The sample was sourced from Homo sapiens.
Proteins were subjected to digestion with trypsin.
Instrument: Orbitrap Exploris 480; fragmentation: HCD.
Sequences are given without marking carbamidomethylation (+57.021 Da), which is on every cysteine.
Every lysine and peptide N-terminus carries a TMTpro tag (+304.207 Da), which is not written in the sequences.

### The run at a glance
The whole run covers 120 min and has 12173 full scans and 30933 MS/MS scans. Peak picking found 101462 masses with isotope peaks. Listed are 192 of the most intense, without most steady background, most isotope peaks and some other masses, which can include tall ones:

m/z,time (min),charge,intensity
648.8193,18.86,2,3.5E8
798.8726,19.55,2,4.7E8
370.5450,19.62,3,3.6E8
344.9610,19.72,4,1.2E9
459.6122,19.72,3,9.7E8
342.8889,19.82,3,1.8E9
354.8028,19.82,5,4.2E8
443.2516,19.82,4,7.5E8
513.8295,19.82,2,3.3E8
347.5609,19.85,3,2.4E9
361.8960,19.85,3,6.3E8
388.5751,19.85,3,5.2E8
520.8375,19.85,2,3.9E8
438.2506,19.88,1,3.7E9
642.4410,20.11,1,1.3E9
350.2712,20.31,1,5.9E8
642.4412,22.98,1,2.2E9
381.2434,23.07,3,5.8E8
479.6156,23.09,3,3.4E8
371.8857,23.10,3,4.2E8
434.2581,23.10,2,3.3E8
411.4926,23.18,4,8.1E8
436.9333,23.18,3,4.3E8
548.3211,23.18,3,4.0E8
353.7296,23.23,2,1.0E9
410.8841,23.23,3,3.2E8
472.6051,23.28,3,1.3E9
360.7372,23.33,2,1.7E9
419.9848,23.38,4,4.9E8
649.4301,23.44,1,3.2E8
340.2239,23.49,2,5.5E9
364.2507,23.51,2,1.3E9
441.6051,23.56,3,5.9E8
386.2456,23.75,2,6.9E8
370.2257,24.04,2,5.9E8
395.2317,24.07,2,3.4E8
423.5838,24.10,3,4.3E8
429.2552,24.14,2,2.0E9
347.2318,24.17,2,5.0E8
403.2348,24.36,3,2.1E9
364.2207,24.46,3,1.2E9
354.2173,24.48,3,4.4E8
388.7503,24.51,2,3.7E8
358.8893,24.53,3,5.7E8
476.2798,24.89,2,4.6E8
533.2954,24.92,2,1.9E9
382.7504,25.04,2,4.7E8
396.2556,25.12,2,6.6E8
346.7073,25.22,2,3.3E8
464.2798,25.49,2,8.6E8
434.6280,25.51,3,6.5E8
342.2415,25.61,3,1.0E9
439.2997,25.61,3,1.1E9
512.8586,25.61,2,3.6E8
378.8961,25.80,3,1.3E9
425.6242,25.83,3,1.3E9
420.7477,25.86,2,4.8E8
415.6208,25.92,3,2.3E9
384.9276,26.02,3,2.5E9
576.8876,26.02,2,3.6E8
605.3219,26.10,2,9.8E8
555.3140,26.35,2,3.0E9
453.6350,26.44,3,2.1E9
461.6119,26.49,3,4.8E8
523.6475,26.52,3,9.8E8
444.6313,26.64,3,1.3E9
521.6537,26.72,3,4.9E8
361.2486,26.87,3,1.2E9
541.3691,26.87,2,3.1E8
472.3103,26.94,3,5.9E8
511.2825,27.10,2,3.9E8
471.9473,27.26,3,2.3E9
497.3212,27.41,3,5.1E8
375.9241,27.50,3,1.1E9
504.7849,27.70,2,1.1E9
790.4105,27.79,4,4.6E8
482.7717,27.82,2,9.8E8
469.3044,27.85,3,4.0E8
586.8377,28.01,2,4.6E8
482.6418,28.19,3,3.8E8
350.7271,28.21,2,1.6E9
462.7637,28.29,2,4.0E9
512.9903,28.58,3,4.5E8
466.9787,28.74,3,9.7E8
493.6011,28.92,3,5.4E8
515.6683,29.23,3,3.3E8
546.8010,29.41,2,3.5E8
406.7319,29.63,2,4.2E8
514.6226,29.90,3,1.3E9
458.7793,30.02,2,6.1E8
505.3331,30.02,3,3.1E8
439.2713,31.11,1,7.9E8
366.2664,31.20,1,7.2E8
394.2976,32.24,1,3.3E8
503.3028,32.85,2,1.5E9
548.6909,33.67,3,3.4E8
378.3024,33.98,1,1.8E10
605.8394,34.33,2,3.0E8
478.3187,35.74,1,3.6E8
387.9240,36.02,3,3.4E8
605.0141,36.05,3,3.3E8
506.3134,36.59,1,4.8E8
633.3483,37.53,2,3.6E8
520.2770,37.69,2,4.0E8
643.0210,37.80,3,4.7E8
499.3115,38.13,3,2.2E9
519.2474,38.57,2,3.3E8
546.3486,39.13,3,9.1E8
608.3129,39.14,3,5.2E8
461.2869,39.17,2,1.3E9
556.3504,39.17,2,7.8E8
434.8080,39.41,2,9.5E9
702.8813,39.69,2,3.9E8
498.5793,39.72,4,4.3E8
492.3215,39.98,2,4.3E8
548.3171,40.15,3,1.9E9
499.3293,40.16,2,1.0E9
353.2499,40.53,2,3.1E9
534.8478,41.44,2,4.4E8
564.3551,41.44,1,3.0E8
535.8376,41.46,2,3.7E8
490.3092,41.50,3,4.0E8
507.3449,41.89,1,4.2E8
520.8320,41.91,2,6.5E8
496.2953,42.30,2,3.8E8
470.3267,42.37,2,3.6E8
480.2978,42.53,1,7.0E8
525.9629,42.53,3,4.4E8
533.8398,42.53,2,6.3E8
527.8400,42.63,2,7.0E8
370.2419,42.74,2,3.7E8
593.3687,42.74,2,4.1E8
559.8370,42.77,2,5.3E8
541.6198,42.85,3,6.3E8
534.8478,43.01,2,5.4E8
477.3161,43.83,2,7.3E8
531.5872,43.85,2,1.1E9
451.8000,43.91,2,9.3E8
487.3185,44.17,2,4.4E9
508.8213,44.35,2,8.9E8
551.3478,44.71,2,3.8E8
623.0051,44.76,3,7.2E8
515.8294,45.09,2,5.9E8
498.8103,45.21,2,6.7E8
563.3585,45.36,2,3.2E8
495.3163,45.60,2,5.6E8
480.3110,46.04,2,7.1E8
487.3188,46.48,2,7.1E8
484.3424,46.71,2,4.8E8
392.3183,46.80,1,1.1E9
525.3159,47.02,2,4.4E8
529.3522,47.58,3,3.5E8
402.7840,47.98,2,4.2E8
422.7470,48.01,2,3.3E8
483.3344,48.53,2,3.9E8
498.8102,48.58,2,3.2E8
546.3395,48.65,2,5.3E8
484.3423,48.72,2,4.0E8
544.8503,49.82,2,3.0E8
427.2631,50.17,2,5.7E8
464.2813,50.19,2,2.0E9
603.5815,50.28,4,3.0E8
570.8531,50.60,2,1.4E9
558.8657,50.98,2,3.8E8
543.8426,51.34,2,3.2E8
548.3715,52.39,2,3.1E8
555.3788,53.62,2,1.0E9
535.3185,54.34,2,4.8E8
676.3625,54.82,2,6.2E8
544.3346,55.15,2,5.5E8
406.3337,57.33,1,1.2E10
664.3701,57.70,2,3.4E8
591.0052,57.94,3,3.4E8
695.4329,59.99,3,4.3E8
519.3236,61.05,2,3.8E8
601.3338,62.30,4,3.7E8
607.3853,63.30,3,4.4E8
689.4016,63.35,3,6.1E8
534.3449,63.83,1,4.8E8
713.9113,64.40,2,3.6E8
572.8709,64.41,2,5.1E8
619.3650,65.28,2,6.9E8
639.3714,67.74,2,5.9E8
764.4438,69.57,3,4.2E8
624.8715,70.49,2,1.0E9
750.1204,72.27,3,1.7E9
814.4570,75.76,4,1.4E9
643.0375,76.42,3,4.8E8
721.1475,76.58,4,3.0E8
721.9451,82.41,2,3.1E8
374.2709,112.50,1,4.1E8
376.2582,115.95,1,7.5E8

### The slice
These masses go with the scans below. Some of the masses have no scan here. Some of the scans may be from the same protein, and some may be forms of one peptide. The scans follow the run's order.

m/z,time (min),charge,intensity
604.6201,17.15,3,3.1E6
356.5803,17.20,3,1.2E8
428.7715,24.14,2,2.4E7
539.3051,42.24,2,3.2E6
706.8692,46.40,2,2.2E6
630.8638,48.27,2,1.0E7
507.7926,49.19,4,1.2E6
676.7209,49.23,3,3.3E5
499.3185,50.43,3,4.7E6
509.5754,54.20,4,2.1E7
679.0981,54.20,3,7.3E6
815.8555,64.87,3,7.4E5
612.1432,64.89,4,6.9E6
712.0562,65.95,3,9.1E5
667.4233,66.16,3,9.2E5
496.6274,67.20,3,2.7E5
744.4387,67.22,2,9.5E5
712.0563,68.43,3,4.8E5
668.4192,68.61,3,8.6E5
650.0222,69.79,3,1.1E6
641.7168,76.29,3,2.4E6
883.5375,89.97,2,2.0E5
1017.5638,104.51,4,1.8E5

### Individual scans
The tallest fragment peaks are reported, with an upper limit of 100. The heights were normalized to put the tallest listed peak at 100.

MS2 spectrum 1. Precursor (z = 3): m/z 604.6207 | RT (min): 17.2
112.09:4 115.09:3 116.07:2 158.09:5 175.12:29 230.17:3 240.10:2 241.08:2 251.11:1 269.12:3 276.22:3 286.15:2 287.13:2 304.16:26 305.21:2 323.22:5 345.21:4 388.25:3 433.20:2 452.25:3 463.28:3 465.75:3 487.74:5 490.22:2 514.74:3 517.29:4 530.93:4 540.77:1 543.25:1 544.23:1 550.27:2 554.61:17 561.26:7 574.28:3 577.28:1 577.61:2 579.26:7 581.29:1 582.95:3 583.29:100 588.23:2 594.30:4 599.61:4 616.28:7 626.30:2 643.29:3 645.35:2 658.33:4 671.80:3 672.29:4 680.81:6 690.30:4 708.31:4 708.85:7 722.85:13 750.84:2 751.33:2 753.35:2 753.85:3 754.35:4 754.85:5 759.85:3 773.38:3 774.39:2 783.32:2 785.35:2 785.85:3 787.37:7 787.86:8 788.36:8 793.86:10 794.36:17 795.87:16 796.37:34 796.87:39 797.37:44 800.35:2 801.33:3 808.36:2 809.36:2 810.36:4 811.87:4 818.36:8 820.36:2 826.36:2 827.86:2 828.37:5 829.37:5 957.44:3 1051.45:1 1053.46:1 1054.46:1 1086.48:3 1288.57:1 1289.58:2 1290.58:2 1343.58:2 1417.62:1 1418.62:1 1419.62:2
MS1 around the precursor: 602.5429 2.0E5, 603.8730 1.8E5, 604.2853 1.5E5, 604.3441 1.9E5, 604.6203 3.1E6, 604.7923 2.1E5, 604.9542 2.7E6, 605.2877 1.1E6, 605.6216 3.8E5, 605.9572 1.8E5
Proposed peptide: M(+15.99)EQERQEQEER (99%)
From: Drebrin (DBN1, Q16643)
Peak identities:
583.29	precursor-CH4SO(3+)
175.12	y1
304.16	y2
818.36	y6
561.26	y4
616.28	y9(2+)
680.81	y10(2+)
754.85	b9(2+)
158.09	y1-NH3
487.74	y7(2+)
810.36	b10-H2O(2+)
690.30	y5
672.29	y5-H2O
517.29	b2-CH4SO
112.09	imm. R-NH3
957.44	y7-NH3
801.33	y6-NH3
671.80	y10-H2O(2+)
452.25	b1
1086.48	y8-NH3
645.35	b3-CH4SO
287.13	y2-NH3
626.30	b7(2+)
433.20	y3
800.35	y6-H2O
1343.58	y10-NH3
774.39	b4-CH4SO
305.21	cleaved tag
286.15	y2-H2O
581.29	b2
544.23	y4-NH3
543.25	y4-H2O

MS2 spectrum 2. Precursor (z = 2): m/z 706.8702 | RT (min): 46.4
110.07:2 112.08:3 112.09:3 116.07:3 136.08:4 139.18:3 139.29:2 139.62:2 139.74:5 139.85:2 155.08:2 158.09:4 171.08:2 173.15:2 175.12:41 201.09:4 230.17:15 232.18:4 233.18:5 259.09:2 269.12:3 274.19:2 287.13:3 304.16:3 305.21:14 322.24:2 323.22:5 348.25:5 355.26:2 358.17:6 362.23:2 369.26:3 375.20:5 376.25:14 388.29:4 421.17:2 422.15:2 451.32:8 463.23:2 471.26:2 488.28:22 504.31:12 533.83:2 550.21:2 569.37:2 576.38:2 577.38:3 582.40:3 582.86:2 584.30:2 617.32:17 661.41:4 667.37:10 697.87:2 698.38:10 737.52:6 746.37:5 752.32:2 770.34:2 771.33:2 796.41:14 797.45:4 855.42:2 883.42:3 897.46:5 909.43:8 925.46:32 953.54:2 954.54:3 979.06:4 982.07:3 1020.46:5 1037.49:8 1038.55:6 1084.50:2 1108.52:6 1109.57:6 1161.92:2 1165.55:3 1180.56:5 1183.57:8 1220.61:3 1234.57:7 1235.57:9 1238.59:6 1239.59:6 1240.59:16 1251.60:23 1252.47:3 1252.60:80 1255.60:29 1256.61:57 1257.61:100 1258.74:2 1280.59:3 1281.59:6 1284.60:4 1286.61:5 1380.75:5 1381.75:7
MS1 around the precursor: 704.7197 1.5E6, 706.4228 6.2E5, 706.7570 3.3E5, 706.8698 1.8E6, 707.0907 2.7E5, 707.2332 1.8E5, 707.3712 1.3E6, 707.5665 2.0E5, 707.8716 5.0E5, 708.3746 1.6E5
Proposed peptide: AQYEEIAQ(+0.98)R (99%)
From: Keratin, type II cytoskeletal 2 epidermal (KRT2, P35908) (or a close relative), a common contaminant
Peak identities:
175.12	y1
925.46	b5
488.28	y4
617.32	y5
376.25	b1
796.41	b4
305.21	cleaved tag
504.31	b2
667.37	b3
1037.49	y8
909.43	y7
358.17	y3-NH3
1109.57	b7
897.46	a5
1020.46	y8-NH3
375.20	y3
348.25	a1
746.37	y6
136.08	imm. Y
158.09	y1-NH3
112.09	imm. R-NH3
287.13	y2-NH3
304.16	y2
1220.61	b8-H2O
550.21	internal QYEE
471.26	y4-NH3
697.87	precursor-H2O(2+)
422.15	internal YEE
421.17	internal QYE

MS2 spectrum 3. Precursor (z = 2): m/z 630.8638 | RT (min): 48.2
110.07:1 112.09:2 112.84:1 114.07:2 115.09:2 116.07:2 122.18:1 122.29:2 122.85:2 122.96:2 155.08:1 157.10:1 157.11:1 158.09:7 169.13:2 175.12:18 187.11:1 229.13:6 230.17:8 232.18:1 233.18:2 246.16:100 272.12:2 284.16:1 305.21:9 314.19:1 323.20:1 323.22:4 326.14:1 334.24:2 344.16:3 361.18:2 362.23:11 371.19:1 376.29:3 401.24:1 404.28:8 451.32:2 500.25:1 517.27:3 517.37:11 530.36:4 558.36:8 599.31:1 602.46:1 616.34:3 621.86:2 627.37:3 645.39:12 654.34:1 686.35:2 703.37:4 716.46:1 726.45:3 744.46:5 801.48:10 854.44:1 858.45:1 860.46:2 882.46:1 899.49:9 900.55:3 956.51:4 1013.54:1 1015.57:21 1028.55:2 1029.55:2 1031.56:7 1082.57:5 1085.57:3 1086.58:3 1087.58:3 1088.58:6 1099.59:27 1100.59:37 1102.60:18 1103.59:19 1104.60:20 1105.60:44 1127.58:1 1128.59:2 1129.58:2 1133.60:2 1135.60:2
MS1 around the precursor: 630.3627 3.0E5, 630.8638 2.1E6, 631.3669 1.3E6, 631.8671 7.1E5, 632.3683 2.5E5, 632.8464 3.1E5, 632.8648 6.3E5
Proposed peptide: GPVSVGVDAR (99%)
From: Cathepsin S (CTSS, P25774)
Peak identities:
246.16	y2
1015.57	b8
175.12	y1
645.39	b4
362.23	b1
801.48	b6
899.49	y9
305.21	cleaved tag
558.36	b3
158.09	y1-NH3
229.13	y2-NH3
744.46	b5
703.37	y7
530.36	a3
627.37	b4-H2O
900.55	b7
616.34	y6
344.16	y3-NH3
726.45	b5-H2O
517.27	y5
361.18	y3
112.09	imm. R-NH3
334.24	a1
621.86	precursor-H2O(2+)
272.12	internal GVD
686.35	y7-NH3
157.10	internal VG
500.25	y5-NH3
716.46	a5
371.19	internal VGVD
157.11	y1-H2O
284.16	internal PVS
187.11	internal VS
599.31	y6-NH3

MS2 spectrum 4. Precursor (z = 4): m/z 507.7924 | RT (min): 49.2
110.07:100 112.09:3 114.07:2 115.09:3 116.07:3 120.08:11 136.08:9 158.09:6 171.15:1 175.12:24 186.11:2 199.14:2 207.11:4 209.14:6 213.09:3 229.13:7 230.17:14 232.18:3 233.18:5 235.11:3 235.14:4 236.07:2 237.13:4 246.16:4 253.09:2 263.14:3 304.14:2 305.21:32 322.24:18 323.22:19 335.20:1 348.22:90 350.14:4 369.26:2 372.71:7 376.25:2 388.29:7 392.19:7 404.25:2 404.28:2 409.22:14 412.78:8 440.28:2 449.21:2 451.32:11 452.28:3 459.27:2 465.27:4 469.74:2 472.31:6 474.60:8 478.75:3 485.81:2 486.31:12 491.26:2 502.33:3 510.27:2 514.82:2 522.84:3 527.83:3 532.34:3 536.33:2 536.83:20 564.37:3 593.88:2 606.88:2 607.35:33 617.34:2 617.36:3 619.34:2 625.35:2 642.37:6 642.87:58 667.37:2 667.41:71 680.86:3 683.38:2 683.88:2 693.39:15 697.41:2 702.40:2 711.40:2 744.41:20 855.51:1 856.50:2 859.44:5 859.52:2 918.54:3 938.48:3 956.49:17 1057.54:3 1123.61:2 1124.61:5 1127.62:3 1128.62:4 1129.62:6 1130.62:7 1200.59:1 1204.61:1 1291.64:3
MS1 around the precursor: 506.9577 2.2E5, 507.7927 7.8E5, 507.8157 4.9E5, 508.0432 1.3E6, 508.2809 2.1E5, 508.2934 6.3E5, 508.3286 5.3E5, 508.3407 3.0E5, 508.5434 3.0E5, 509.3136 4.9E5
Proposed peptide: KSFTPDHVVYAR (99%)
From: Caveolae-associated protein 1 (CAVIN1, Q6NZI2)
Peak identities:
110.07	imm. H
642.87	b6(2+)
607.35	y5
305.21	cleaved tag
175.12	y1
744.41	y6
536.83	b4(2+)
956.49	y8
409.22	y3
486.31	b3(2+)
120.08	imm. F
136.08	imm. Y
474.60	b7(3+)
412.78	b2(2+)
229.13	y2-NH3
372.71	y6(2+)
392.19	y3-NH3
209.14	internal HV-CO
158.09	y1-NH3
859.44	y7
207.11	internal SF-CO
246.16	y2
350.14	internal PDH
235.14	internal VY-CO
237.13	internal HV
527.83	b4-H2O(2+)
1057.54	y9
1291.64	y11
235.11	internal SF
478.75	y8(2+)
263.14	internal VY
213.09	internal PD
112.09	imm. R-NH3
938.48	y8-H2O
491.26	y4-NH3
702.40	b7-H2O(2+)
711.40	b7(2+)
199.14	internal VV
369.26	b1(2+)
449.21	internal PDHV
469.74	y8-H2O(2+)
253.09	internal DH
171.15	internal VV-CO
1204.61	y10

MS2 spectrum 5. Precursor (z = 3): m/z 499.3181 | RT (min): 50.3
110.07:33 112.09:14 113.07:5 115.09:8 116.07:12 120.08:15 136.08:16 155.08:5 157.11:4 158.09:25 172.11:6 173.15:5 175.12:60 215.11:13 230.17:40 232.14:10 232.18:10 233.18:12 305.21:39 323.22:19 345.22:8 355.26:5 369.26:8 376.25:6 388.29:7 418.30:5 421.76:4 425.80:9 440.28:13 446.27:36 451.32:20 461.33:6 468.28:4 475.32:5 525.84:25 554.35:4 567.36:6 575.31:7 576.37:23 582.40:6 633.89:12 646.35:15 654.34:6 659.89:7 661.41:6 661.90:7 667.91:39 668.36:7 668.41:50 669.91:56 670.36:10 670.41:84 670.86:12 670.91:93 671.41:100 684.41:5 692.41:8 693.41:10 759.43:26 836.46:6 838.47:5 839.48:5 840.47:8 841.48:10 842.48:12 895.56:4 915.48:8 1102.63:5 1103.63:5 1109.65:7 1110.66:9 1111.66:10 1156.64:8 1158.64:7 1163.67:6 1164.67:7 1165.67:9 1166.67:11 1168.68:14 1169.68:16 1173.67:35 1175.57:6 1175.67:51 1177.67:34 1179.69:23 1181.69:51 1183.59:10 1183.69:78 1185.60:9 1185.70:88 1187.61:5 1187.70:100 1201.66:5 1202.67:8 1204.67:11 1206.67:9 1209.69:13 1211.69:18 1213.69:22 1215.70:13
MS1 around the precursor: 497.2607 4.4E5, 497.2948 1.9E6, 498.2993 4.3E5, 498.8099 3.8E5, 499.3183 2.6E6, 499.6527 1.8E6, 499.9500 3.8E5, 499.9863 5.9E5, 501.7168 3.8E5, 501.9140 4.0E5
Proposed peptide: KLAETLGR (99%)
From: LIM and senescent cell antigen-like-containing domain protein 1 (LIMS1, P48059)
Peak identities:
175.12	y1
305.21	cleaved tag
446.27	y4
759.43	y7
525.84	b4(2+)
158.09	y1-NH3
576.37	b5(2+)
646.35	y6
112.09	imm. R-NH3
215.11	y2-NH3
232.14	y2
425.80	b2(2+)
369.26	b1(2+)
345.22	y3
575.31	y5
461.33	b3(2+)
567.36	b5-H2O(2+)
157.11	y1-H2O

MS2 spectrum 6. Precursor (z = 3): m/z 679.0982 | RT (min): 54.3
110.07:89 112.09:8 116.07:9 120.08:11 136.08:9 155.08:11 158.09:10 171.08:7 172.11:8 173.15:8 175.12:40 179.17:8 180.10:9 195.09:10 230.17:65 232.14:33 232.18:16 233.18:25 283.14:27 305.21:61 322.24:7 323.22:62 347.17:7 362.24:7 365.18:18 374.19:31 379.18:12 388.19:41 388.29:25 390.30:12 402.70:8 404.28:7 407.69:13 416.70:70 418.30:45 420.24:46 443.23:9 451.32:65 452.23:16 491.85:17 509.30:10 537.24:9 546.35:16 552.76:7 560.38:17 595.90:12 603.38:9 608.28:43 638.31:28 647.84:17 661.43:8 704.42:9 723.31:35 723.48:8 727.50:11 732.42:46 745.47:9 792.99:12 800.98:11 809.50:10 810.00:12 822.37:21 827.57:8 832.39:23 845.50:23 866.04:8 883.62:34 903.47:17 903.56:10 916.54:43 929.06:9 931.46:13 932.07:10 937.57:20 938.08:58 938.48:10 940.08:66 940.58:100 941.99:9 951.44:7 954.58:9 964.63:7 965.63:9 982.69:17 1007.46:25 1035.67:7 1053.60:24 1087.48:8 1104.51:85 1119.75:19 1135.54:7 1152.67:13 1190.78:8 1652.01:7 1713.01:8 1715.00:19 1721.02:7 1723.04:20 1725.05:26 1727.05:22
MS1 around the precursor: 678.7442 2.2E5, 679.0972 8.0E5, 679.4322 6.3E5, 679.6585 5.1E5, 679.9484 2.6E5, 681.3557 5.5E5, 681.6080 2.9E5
Proposed peptide: LQGEIAHVKK (99%)
From: Keratin, type II cytoskeletal 2 epidermal (KRT2, P35908) (or a close relative), a common contaminant
Peak identities:
110.07	imm. H
451.32	y1
305.21	cleaved tag
732.42	b4
418.30	b1
916.54	b6
883.62	y2
1053.60	b7
845.50	b5
1119.75	y4
491.85	y3(2+)
982.69	y3
560.38	y4(2+)
546.35	b2
1152.67	b8
792.99	b9(2+)
595.90	y5(2+)
810.00	y9(2+) isotope
390.30	a1
800.98	y9-NH3(2+)
809.50	y9(2+)
745.47	y8(2+)
603.38	b3
704.42	a4
1190.78	y5

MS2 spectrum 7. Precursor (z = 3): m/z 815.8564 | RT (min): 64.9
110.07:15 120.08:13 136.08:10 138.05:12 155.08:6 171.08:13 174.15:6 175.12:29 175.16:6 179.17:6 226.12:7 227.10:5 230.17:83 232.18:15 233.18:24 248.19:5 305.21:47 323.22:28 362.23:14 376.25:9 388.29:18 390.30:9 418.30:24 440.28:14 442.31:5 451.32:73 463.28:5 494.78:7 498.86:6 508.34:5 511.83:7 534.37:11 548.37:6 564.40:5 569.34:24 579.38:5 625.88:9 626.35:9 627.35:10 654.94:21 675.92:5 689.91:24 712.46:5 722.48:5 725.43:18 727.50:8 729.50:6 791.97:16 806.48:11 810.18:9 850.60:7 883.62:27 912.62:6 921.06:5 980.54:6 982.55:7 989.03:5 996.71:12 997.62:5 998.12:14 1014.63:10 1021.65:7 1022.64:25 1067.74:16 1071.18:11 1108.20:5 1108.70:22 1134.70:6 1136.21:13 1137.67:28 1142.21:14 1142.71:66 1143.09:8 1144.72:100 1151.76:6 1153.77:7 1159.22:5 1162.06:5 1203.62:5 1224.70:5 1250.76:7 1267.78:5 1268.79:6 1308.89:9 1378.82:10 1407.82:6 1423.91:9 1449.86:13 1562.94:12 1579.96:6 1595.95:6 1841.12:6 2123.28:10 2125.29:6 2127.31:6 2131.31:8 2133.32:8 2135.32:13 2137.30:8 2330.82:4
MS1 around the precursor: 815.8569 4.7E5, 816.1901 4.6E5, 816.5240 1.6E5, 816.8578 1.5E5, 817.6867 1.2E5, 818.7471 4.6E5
Proposed peptide: LKGDDLQAIKK (99%)
From: Heterogeneous nuclear ribonucleoproteins C1/C2 (HNRNPC, P07910)
Peak identities:
451.32	y1
305.21	cleaved tag
1137.67	b5
883.62	y2
1022.64	b4
689.91	b7(2+)
569.34	b5(2+)
418.30	b1
654.94	y6(2+)
725.43	b8(2+)
1067.74	y4
998.12	b10(2+)
1449.86	b8
996.71	y3
1562.94	b9
534.37	y4(2+)
1378.82	b7
1014.63	y10(2+)
390.30	a1
810.18	precursor-NH3(3+)
1308.89	y6
1423.91	y7
625.88	b6(2+)
850.60	b2
1250.76	b6
511.83	b4(2+)
1595.95	y9
498.86	y3(2+)
712.46	y7(2+)
442.31	y2(2+)

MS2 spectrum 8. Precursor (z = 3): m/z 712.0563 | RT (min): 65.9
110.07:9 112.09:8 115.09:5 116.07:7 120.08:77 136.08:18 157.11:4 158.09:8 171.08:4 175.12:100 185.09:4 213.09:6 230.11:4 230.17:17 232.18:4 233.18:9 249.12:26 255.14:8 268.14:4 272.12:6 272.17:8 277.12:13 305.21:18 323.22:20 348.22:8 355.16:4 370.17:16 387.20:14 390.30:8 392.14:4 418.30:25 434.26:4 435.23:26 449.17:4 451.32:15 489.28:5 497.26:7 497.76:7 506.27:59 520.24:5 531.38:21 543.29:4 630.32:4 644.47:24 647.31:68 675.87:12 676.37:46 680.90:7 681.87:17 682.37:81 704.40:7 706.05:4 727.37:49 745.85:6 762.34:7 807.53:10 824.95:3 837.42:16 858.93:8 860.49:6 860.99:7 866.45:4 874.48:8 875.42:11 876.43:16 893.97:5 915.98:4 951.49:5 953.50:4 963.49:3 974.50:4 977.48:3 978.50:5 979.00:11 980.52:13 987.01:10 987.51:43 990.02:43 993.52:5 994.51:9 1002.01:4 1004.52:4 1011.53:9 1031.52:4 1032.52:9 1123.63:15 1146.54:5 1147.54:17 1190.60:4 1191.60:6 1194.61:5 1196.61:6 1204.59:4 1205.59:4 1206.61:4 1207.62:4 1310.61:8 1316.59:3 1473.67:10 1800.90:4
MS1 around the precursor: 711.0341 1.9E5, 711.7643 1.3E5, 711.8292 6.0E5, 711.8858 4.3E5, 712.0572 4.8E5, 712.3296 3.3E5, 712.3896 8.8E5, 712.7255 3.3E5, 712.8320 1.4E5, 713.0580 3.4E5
Proposed peptide: LLIYSNN(+0.98)QRPSGVPDR (99%)
From: Immunoglobulin lambda variable 1-44 (IGLV1-44, P01699) (or a close relative)
Peak identities:
175.12	y1
506.27	y9(2+)
727.37	y7
418.30	b1
644.47	b3
531.38	b2
305.21	cleaved tag
136.08	imm. Y
370.17	y3-NH3
1123.63	b7
387.20	y3
980.52	b15(2+)
807.53	b4
1473.67	y13-NH3
1011.53	y9
994.51	y9-NH3
858.93	y15(2+)
158.09	y1-NH3
874.48	b13(2+)
1310.61	y12-NH3
112.09	imm. R-NH3
390.30	a1
497.76	y9-NH3(2+)
704.40	b9(2+)
497.26	y9-H2O(2+)
745.85	y13(2+)
993.52	y9-H2O
157.11	y1-H2O
543.29	y5
630.32	y6
706.05	precursor-H2O(3+)
866.45	y8-NH3
824.95	b12(2+)

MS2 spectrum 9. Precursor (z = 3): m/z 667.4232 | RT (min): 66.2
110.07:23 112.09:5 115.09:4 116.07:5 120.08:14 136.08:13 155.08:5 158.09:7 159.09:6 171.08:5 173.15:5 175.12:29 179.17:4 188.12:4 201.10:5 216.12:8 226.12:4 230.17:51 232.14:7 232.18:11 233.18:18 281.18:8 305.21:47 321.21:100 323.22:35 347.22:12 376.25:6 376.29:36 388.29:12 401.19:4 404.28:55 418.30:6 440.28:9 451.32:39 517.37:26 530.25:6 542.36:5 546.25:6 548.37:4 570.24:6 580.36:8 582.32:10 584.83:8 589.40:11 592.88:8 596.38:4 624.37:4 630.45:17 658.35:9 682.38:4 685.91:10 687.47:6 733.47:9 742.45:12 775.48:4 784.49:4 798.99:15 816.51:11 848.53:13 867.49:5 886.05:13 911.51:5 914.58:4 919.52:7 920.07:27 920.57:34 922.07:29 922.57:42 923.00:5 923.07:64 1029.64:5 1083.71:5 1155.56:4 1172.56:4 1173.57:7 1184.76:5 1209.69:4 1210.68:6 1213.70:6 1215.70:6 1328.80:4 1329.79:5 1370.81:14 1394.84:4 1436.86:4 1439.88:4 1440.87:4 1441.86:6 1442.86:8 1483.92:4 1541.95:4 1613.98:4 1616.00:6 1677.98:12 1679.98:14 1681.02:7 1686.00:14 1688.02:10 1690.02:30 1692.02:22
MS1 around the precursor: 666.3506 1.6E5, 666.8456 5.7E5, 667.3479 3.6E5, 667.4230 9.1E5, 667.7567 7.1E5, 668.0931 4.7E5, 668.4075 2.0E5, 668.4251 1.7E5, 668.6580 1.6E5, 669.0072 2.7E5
Proposed peptide: VLLGETGKE(+14.02)K (55%)
From: Small ribosomal subunit protein uS17 (RPS11, P62280), if the peptide is right
Peak identities:
404.28	b1
305.21	cleaved tag
451.32	y1
376.29	a1
517.37	b2
630.45	b3
798.99	y9(2+)
1370.81	y7
742.45	y8(2+)
816.51	b5
685.91	y7(2+)
592.88	y5(2+)
687.47	b4
542.36	y4(2+)
775.48	b9(2+)

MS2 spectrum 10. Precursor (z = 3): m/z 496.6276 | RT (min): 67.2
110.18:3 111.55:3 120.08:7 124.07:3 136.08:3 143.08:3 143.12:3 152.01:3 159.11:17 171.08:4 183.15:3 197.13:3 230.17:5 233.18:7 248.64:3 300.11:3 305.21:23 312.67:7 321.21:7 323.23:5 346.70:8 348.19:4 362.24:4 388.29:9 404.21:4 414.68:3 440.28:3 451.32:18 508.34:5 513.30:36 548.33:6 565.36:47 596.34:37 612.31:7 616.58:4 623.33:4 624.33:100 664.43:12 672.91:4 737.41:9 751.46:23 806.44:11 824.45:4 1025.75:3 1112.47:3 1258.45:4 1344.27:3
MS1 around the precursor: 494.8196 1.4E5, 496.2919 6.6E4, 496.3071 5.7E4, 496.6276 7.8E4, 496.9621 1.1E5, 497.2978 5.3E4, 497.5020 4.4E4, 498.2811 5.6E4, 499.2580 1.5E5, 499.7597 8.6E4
Proposed peptide: M(+15.99)ATLSVGGK (99%)
From: Large ribosomal subunit protein uL3m (MRPL3, P09001)
Peak identities:
624.33	b3
565.36	y3
596.34	a3
305.21	cleaved tag
751.46	y5
451.32	y1
664.43	y4
806.44	b5-H2O
737.41	b4
548.33	y3-NH3
508.34	y2
824.45	b5

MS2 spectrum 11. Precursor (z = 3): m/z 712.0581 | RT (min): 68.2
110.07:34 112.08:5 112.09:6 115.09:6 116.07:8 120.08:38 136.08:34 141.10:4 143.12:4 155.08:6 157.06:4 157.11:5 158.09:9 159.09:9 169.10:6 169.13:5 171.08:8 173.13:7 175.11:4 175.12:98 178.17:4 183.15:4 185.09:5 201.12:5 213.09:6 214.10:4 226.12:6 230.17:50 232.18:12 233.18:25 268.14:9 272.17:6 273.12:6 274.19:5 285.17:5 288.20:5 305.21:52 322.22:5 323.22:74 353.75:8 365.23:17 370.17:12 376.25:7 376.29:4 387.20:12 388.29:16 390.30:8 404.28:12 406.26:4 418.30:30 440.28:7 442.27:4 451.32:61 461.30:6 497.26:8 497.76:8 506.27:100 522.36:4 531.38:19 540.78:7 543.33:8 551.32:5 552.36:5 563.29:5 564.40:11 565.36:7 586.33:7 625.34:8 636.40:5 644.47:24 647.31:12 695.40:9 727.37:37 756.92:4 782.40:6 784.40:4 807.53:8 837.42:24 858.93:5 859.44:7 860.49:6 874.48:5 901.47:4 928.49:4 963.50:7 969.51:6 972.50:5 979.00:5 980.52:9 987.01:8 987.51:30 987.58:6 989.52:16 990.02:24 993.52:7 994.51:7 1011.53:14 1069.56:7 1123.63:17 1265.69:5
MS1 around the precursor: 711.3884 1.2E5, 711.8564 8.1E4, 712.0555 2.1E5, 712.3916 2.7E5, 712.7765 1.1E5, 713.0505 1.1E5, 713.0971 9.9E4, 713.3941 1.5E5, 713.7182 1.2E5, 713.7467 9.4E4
Same precursor as scan 8, but 2 min later. The peaks in common include scan 8's b13(2+), b15(2+), y1, y3, y7, y9, y9(2+) and y15(2+).
Proposed peptide: LLIYSNN(+0.98)QRPSGVPDR (98%)
From: Immunoglobulin lambda variable 1-44 (IGLV1-44, P01699) (or a close relative)
Peak identities:
506.27	y9(2+)
175.12	y1
305.21	cleaved tag
727.37	y7
136.08	imm. Y
418.30	b1
644.47	b3
531.38	b2
1123.63	b7
1011.53	y9
387.20	y3
370.17	y3-NH3
158.09	y1-NH3
980.52	b15(2+)
807.53	b4
390.30	a1
497.26	y9-H2O(2+)
497.76	y9-NH3(2+)
994.51	y9-NH3
859.44	y15(2+) isotope
993.52	y9-H2O
112.09	imm. R-NH3
273.12	y2-NH3
874.48	b13(2+)
858.93	y15(2+)
157.11	y1-H2O

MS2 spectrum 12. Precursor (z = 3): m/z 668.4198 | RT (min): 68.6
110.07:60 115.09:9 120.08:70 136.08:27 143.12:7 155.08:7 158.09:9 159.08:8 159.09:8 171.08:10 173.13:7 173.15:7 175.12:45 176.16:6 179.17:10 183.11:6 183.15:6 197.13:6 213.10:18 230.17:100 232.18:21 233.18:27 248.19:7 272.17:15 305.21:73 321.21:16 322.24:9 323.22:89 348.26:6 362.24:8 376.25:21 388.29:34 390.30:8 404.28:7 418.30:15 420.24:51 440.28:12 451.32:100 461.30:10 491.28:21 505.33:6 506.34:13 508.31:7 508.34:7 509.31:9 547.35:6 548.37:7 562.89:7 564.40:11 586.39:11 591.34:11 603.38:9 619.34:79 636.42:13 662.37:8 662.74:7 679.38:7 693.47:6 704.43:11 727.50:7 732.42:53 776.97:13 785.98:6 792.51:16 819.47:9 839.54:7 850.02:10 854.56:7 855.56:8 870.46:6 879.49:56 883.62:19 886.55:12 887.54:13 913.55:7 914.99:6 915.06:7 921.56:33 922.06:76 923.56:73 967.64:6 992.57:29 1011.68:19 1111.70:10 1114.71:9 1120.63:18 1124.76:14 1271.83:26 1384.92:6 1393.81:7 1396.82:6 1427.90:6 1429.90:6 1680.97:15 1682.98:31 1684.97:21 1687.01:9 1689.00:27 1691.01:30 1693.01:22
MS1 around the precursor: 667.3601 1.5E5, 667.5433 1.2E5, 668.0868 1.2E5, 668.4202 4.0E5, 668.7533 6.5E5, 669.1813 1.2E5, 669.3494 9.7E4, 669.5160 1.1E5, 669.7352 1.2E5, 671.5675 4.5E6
Proposed peptide: DAQIFIQKK (65%); else DAQLFIQKK (30%)
I/L variants: identical fragment masses.
From: Catalase (CAT, P04040)
Peak identities (top candidate):
451.32	y1
619.34	b3
305.21	cleaved tag
120.08	imm. F
879.49	b5
732.42	b4
420.24	b1
992.57	b6
1271.83	y5
491.28	b2
1011.68	y3
883.62	y2
1120.63	b7
792.51	y8(2+)
1124.76	y4
776.97	b8(2+)
636.42	y5(2+)
506.34	y3(2+)
704.43	a4
591.34	a3
562.89	y4(2+)
662.74	precursor-NH3(3+)
1384.92	y6

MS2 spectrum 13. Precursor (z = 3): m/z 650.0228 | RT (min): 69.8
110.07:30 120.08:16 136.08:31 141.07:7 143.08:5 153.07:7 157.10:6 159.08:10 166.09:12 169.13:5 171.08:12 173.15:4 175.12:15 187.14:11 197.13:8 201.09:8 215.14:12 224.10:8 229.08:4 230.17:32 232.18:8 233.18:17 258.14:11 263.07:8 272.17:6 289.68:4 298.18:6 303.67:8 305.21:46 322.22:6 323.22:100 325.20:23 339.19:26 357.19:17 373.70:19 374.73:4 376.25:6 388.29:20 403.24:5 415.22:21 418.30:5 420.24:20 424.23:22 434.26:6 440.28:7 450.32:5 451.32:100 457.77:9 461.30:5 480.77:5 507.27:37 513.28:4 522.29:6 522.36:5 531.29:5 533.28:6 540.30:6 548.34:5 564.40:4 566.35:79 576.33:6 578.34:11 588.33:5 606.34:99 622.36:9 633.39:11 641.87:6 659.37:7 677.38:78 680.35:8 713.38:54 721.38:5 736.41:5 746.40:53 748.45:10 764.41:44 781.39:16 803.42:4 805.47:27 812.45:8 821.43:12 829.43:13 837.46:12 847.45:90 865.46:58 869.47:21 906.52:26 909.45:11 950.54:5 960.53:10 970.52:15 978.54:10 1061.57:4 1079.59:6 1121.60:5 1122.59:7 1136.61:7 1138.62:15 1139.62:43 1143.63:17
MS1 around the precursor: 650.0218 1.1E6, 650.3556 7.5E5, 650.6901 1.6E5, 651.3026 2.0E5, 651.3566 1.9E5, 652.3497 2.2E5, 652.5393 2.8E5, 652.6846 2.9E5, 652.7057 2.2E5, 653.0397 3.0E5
Proposed peptide: DSVASTITGVM(+15.99)DK (99%)
From: Perilipin-2 (PLIN2, Q99541)
Peak identities:
451.32	y1
606.34	b3
847.45	b6-H2O
566.35	y2
677.38	b4
865.46	b6
713.38	y3
746.40	b5-H2O
305.21	cleaved tag
764.41	b5
507.27	b2
805.47	y5-CH4SO
906.52	y6-CH4SO
325.20	y3-CH4SO(2+)
869.47	y5
420.24	b1
357.19	y3(2+)
970.52	y6
215.14	internal TI
837.46	a6
258.14	internal SVA
187.14	internal TI-CO
578.34	a3
978.54	b7
960.53	b7-H2O
159.08	internal AS
748.45	y4-CH4SO
197.13	internal TI-H2O
263.07	internal M(+15.99)D
812.45	y4
659.37	b4-H2O
1136.61	b9
141.07	internal AS-H2O
1079.59	b8
157.10	internal GV
950.54	a7
736.41	a5
588.33	b3-H2O
548.34	y2-H2O
1061.57	b8-H2O

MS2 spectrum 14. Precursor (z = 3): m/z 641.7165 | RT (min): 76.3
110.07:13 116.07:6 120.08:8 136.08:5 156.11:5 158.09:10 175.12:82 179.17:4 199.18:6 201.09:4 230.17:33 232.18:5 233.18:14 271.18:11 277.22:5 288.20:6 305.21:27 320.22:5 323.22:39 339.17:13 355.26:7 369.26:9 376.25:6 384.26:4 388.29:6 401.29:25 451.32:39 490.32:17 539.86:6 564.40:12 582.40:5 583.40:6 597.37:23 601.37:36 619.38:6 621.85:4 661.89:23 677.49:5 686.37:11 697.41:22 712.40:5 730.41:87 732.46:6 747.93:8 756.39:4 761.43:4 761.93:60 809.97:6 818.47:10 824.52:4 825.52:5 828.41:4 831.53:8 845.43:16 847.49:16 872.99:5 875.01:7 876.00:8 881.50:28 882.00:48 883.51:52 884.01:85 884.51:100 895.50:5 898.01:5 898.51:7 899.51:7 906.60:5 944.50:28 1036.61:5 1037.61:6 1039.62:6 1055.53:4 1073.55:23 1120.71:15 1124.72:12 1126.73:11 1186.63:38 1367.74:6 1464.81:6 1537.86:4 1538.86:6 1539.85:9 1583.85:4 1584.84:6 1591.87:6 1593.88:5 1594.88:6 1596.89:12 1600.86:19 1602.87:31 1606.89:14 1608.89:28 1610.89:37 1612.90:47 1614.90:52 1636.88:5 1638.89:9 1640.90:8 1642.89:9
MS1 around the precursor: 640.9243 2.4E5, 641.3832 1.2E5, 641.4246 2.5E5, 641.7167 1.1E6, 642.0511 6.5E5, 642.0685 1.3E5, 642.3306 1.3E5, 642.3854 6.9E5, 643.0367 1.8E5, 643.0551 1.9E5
Proposed peptide: KLEVN(+0.98)EAELLR (99%)
From: Caveolae-associated protein 1 (CAVIN1, Q6NZI2)
Peak identities:
730.41	y6
175.12	y1
761.93	b8(2+)
1186.63	y10
601.37	y5
944.50	y8
305.21	cleaved tag
401.29	y3
1073.55	y9
661.89	b6(2+)
597.37	b5(2+)
697.41	b7(2+)
490.32	b3(2+)
845.43	y7
271.18	y2-NH3
818.47	b9(2+)
158.09	y1-NH3
369.26	b1(2+)
809.97	b9-NH3(2+)
288.20	y2
539.86	b4(2+)
712.40	y6-H2O
1055.53	y9-H2O
828.41	y7-NH3
384.26	y3-NH3

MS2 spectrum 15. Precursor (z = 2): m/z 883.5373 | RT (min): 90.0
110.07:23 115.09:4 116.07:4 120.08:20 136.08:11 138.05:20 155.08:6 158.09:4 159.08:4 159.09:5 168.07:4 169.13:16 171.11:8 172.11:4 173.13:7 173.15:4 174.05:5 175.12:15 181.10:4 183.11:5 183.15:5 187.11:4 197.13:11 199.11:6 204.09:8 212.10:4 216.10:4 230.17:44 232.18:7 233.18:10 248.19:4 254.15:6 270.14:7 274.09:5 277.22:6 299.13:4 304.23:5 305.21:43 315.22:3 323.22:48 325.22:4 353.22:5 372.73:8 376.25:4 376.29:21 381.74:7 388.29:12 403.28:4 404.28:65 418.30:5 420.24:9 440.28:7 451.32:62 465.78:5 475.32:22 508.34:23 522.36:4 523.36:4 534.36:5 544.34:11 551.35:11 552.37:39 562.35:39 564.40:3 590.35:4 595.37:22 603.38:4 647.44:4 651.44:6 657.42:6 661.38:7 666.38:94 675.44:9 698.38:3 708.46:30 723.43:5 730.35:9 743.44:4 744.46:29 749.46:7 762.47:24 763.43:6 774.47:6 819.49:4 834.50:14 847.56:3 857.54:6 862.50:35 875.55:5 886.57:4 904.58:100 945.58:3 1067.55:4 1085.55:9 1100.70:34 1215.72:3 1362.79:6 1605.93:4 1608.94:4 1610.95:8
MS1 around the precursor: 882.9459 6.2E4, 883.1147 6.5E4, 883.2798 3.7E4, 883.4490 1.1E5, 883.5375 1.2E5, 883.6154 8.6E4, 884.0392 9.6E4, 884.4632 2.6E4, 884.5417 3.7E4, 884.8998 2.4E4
Proposed peptide: VFDPVPVGVTK (99%)
From: ATP-dependent RNA helicase A (DHX9, Q08211)
Peak identities:
904.58	y6
666.38	b3
404.28	b1
451.32	y1
305.21	cleaved tag
552.37	y2
862.50	b5
1100.70	y8
708.46	y4
376.29	a1
120.08	imm. F
169.13	internal PV-CO
834.50	a5
551.35	b2
197.13	internal PV
1362.79	y10
651.44	y3
763.43	b4
254.15	internal PVG
353.22	internal VPVG
534.36	y2-H2O
886.57	y6-H2O
523.36	a2
1215.72	y9

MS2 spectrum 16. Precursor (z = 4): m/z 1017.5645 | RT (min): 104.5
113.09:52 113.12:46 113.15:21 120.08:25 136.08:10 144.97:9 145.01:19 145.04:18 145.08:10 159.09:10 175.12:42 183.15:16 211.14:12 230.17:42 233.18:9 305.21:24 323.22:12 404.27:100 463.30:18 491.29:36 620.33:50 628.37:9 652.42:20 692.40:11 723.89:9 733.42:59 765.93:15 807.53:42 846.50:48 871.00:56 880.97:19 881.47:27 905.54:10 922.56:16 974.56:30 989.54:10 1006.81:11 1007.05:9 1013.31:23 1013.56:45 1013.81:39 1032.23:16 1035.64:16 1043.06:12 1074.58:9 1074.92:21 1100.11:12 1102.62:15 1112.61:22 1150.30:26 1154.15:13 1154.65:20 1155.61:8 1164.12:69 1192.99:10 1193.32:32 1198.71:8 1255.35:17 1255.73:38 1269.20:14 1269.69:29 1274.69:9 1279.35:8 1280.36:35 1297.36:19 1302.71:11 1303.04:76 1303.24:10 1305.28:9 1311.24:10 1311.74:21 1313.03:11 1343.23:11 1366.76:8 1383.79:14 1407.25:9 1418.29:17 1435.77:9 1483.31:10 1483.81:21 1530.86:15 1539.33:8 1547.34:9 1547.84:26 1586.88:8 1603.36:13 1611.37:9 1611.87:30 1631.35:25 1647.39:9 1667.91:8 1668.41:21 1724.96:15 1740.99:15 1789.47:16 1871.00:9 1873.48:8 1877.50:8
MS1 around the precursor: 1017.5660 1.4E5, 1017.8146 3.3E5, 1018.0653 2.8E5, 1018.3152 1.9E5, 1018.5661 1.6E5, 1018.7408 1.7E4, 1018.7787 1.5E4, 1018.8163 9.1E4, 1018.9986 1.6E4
Proposed peptide: WELLQQMNVGTRPINLEPIFQGYIDSLKR (99%)
From: Keratin, type II cytoskeletal 2 epidermal (KRT2, P35908) (or a close relative), a common contaminant
Peak identities:
404.27	y4(2+)
1164.12	b17(2+)
733.42	b3
871.00	y12(2+)
620.33	b2
846.50	b4
1013.56	precursor-NH3(4+) isotope
175.12	y1
807.53	y4
1013.81	precursor-NH3(4+) 2nd isotope
1255.73	y8
491.29	b1
1193.32	y28(3+) isotope
1611.87	y25(2+) isotope
974.56	b5
1269.69	b19(2+) isotope
881.47	b12(2+) isotope
1547.84	y24(2+) isotope
120.08	imm. F
305.21	cleaved tag
1013.31	precursor-NH3(4+)
1483.81	y23(2+) isotope
1668.41	y26(2+) isotope
1311.74	y20(2+) isotope
1074.92	y25(3+) isotope
1154.65	y17(2+) isotope
880.97	b12(2+)
463.30	a1
1035.64	y6
183.15	internal PI-CO
922.56	y5
1740.99	y12
765.93	y10(2+)
1102.62	b6
1530.86	y10
1269.20	b19(2+)
1383.79	y9
1154.15	y17(2+)
211.14	internal PI
1043.06	b15(2+)
1302.71	y20-NH3(2+)
692.40	y9(2+)
905.54	y5-NH3
136.08	imm. Y
159.09	imm. W
1311.24	y20(2+)
1192.99	y28(3+)
1483.31	y23(2+)
1547.34	y24(2+)
1074.58	y25(3+)
628.37	y8(2+)
1611.37	y25(2+)
1366.76	y9-NH3
1155.61	b17-NH3(2+)
1198.71	y7
1667.91	y26(2+)

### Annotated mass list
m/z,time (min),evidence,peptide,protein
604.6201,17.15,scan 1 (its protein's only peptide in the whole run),M(+15.99)EQERQEQEER,DBN1 (rests on one peptide)
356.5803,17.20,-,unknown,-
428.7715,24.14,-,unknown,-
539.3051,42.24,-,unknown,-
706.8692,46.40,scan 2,AQYEEIAQ(+0.98)R,"KRT2 (or a close relative), a contaminant"
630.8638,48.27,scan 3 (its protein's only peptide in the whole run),GPVSVGVDAR,CTSS (rests on one peptide)
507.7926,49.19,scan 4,KSFTPDHVVYAR,CAVIN1
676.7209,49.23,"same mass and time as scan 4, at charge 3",KSFTPDHVVYAR,CAVIN1
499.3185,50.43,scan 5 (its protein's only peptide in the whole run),KLAETLGR,LIMS1 (rests on one peptide)
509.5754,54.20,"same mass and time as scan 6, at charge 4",LQGEIAHVKK,"KRT2 (or a close relative), a contaminant"
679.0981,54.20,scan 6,LQGEIAHVKK,"KRT2 (or a close relative), a contaminant"
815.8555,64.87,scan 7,LKGDDLQAIKK,HNRNPC
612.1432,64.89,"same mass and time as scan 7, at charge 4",LKGDDLQAIKK,HNRNPC
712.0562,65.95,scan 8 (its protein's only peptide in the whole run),LLIYSNN(+0.98)QRPSGVPDR,IGLV1-44 (or a close relative) (rests on one peptide)
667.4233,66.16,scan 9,VLLGETGKE(+14.02)K (uncertain),"RPS11, if the peptide is right"
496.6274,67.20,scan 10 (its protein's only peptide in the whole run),M(+15.99)ATLSVGGK,MRPL3 (rests on one peptide)
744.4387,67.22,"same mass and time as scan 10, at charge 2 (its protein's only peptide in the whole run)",M(+15.99)ATLSVGGK,MRPL3 (rests on one peptide)
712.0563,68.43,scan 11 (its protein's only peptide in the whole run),LLIYSNN(+0.98)QRPSGVPDR,IGLV1-44 (or a close relative) (rests on one peptide)
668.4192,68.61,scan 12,DAQIFIQKK (I or L uncertain),CAT
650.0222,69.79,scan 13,DSVASTITGVM(+15.99)DK,PLIN2
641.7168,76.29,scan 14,KLEVN(+0.98)EAELLR,CAVIN1
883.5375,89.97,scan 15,VFDPVPVGVTK,DHX9
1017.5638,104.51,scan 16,WELLQQMNVGTRPINLEPIFQGYIDSLKR,"KRT2 (or a close relative), a contaminant"

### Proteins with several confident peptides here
- Scans 2, 6 and 16: 3 peptides of Keratin, type II cytoskeletal 2 epidermal (KRT2, P35908), a common contaminant. These scans cover residues 210-238, 354-362 and 406-415 of its 639 residues. 1 of the peptides could also come from a close relative.
- Scans 4 and 14: 2 peptides of Caveolae-associated protein 1 (CAVIN1, Q6NZI2). These scans cover residues 137-147 and 299-310 of its 390 residues.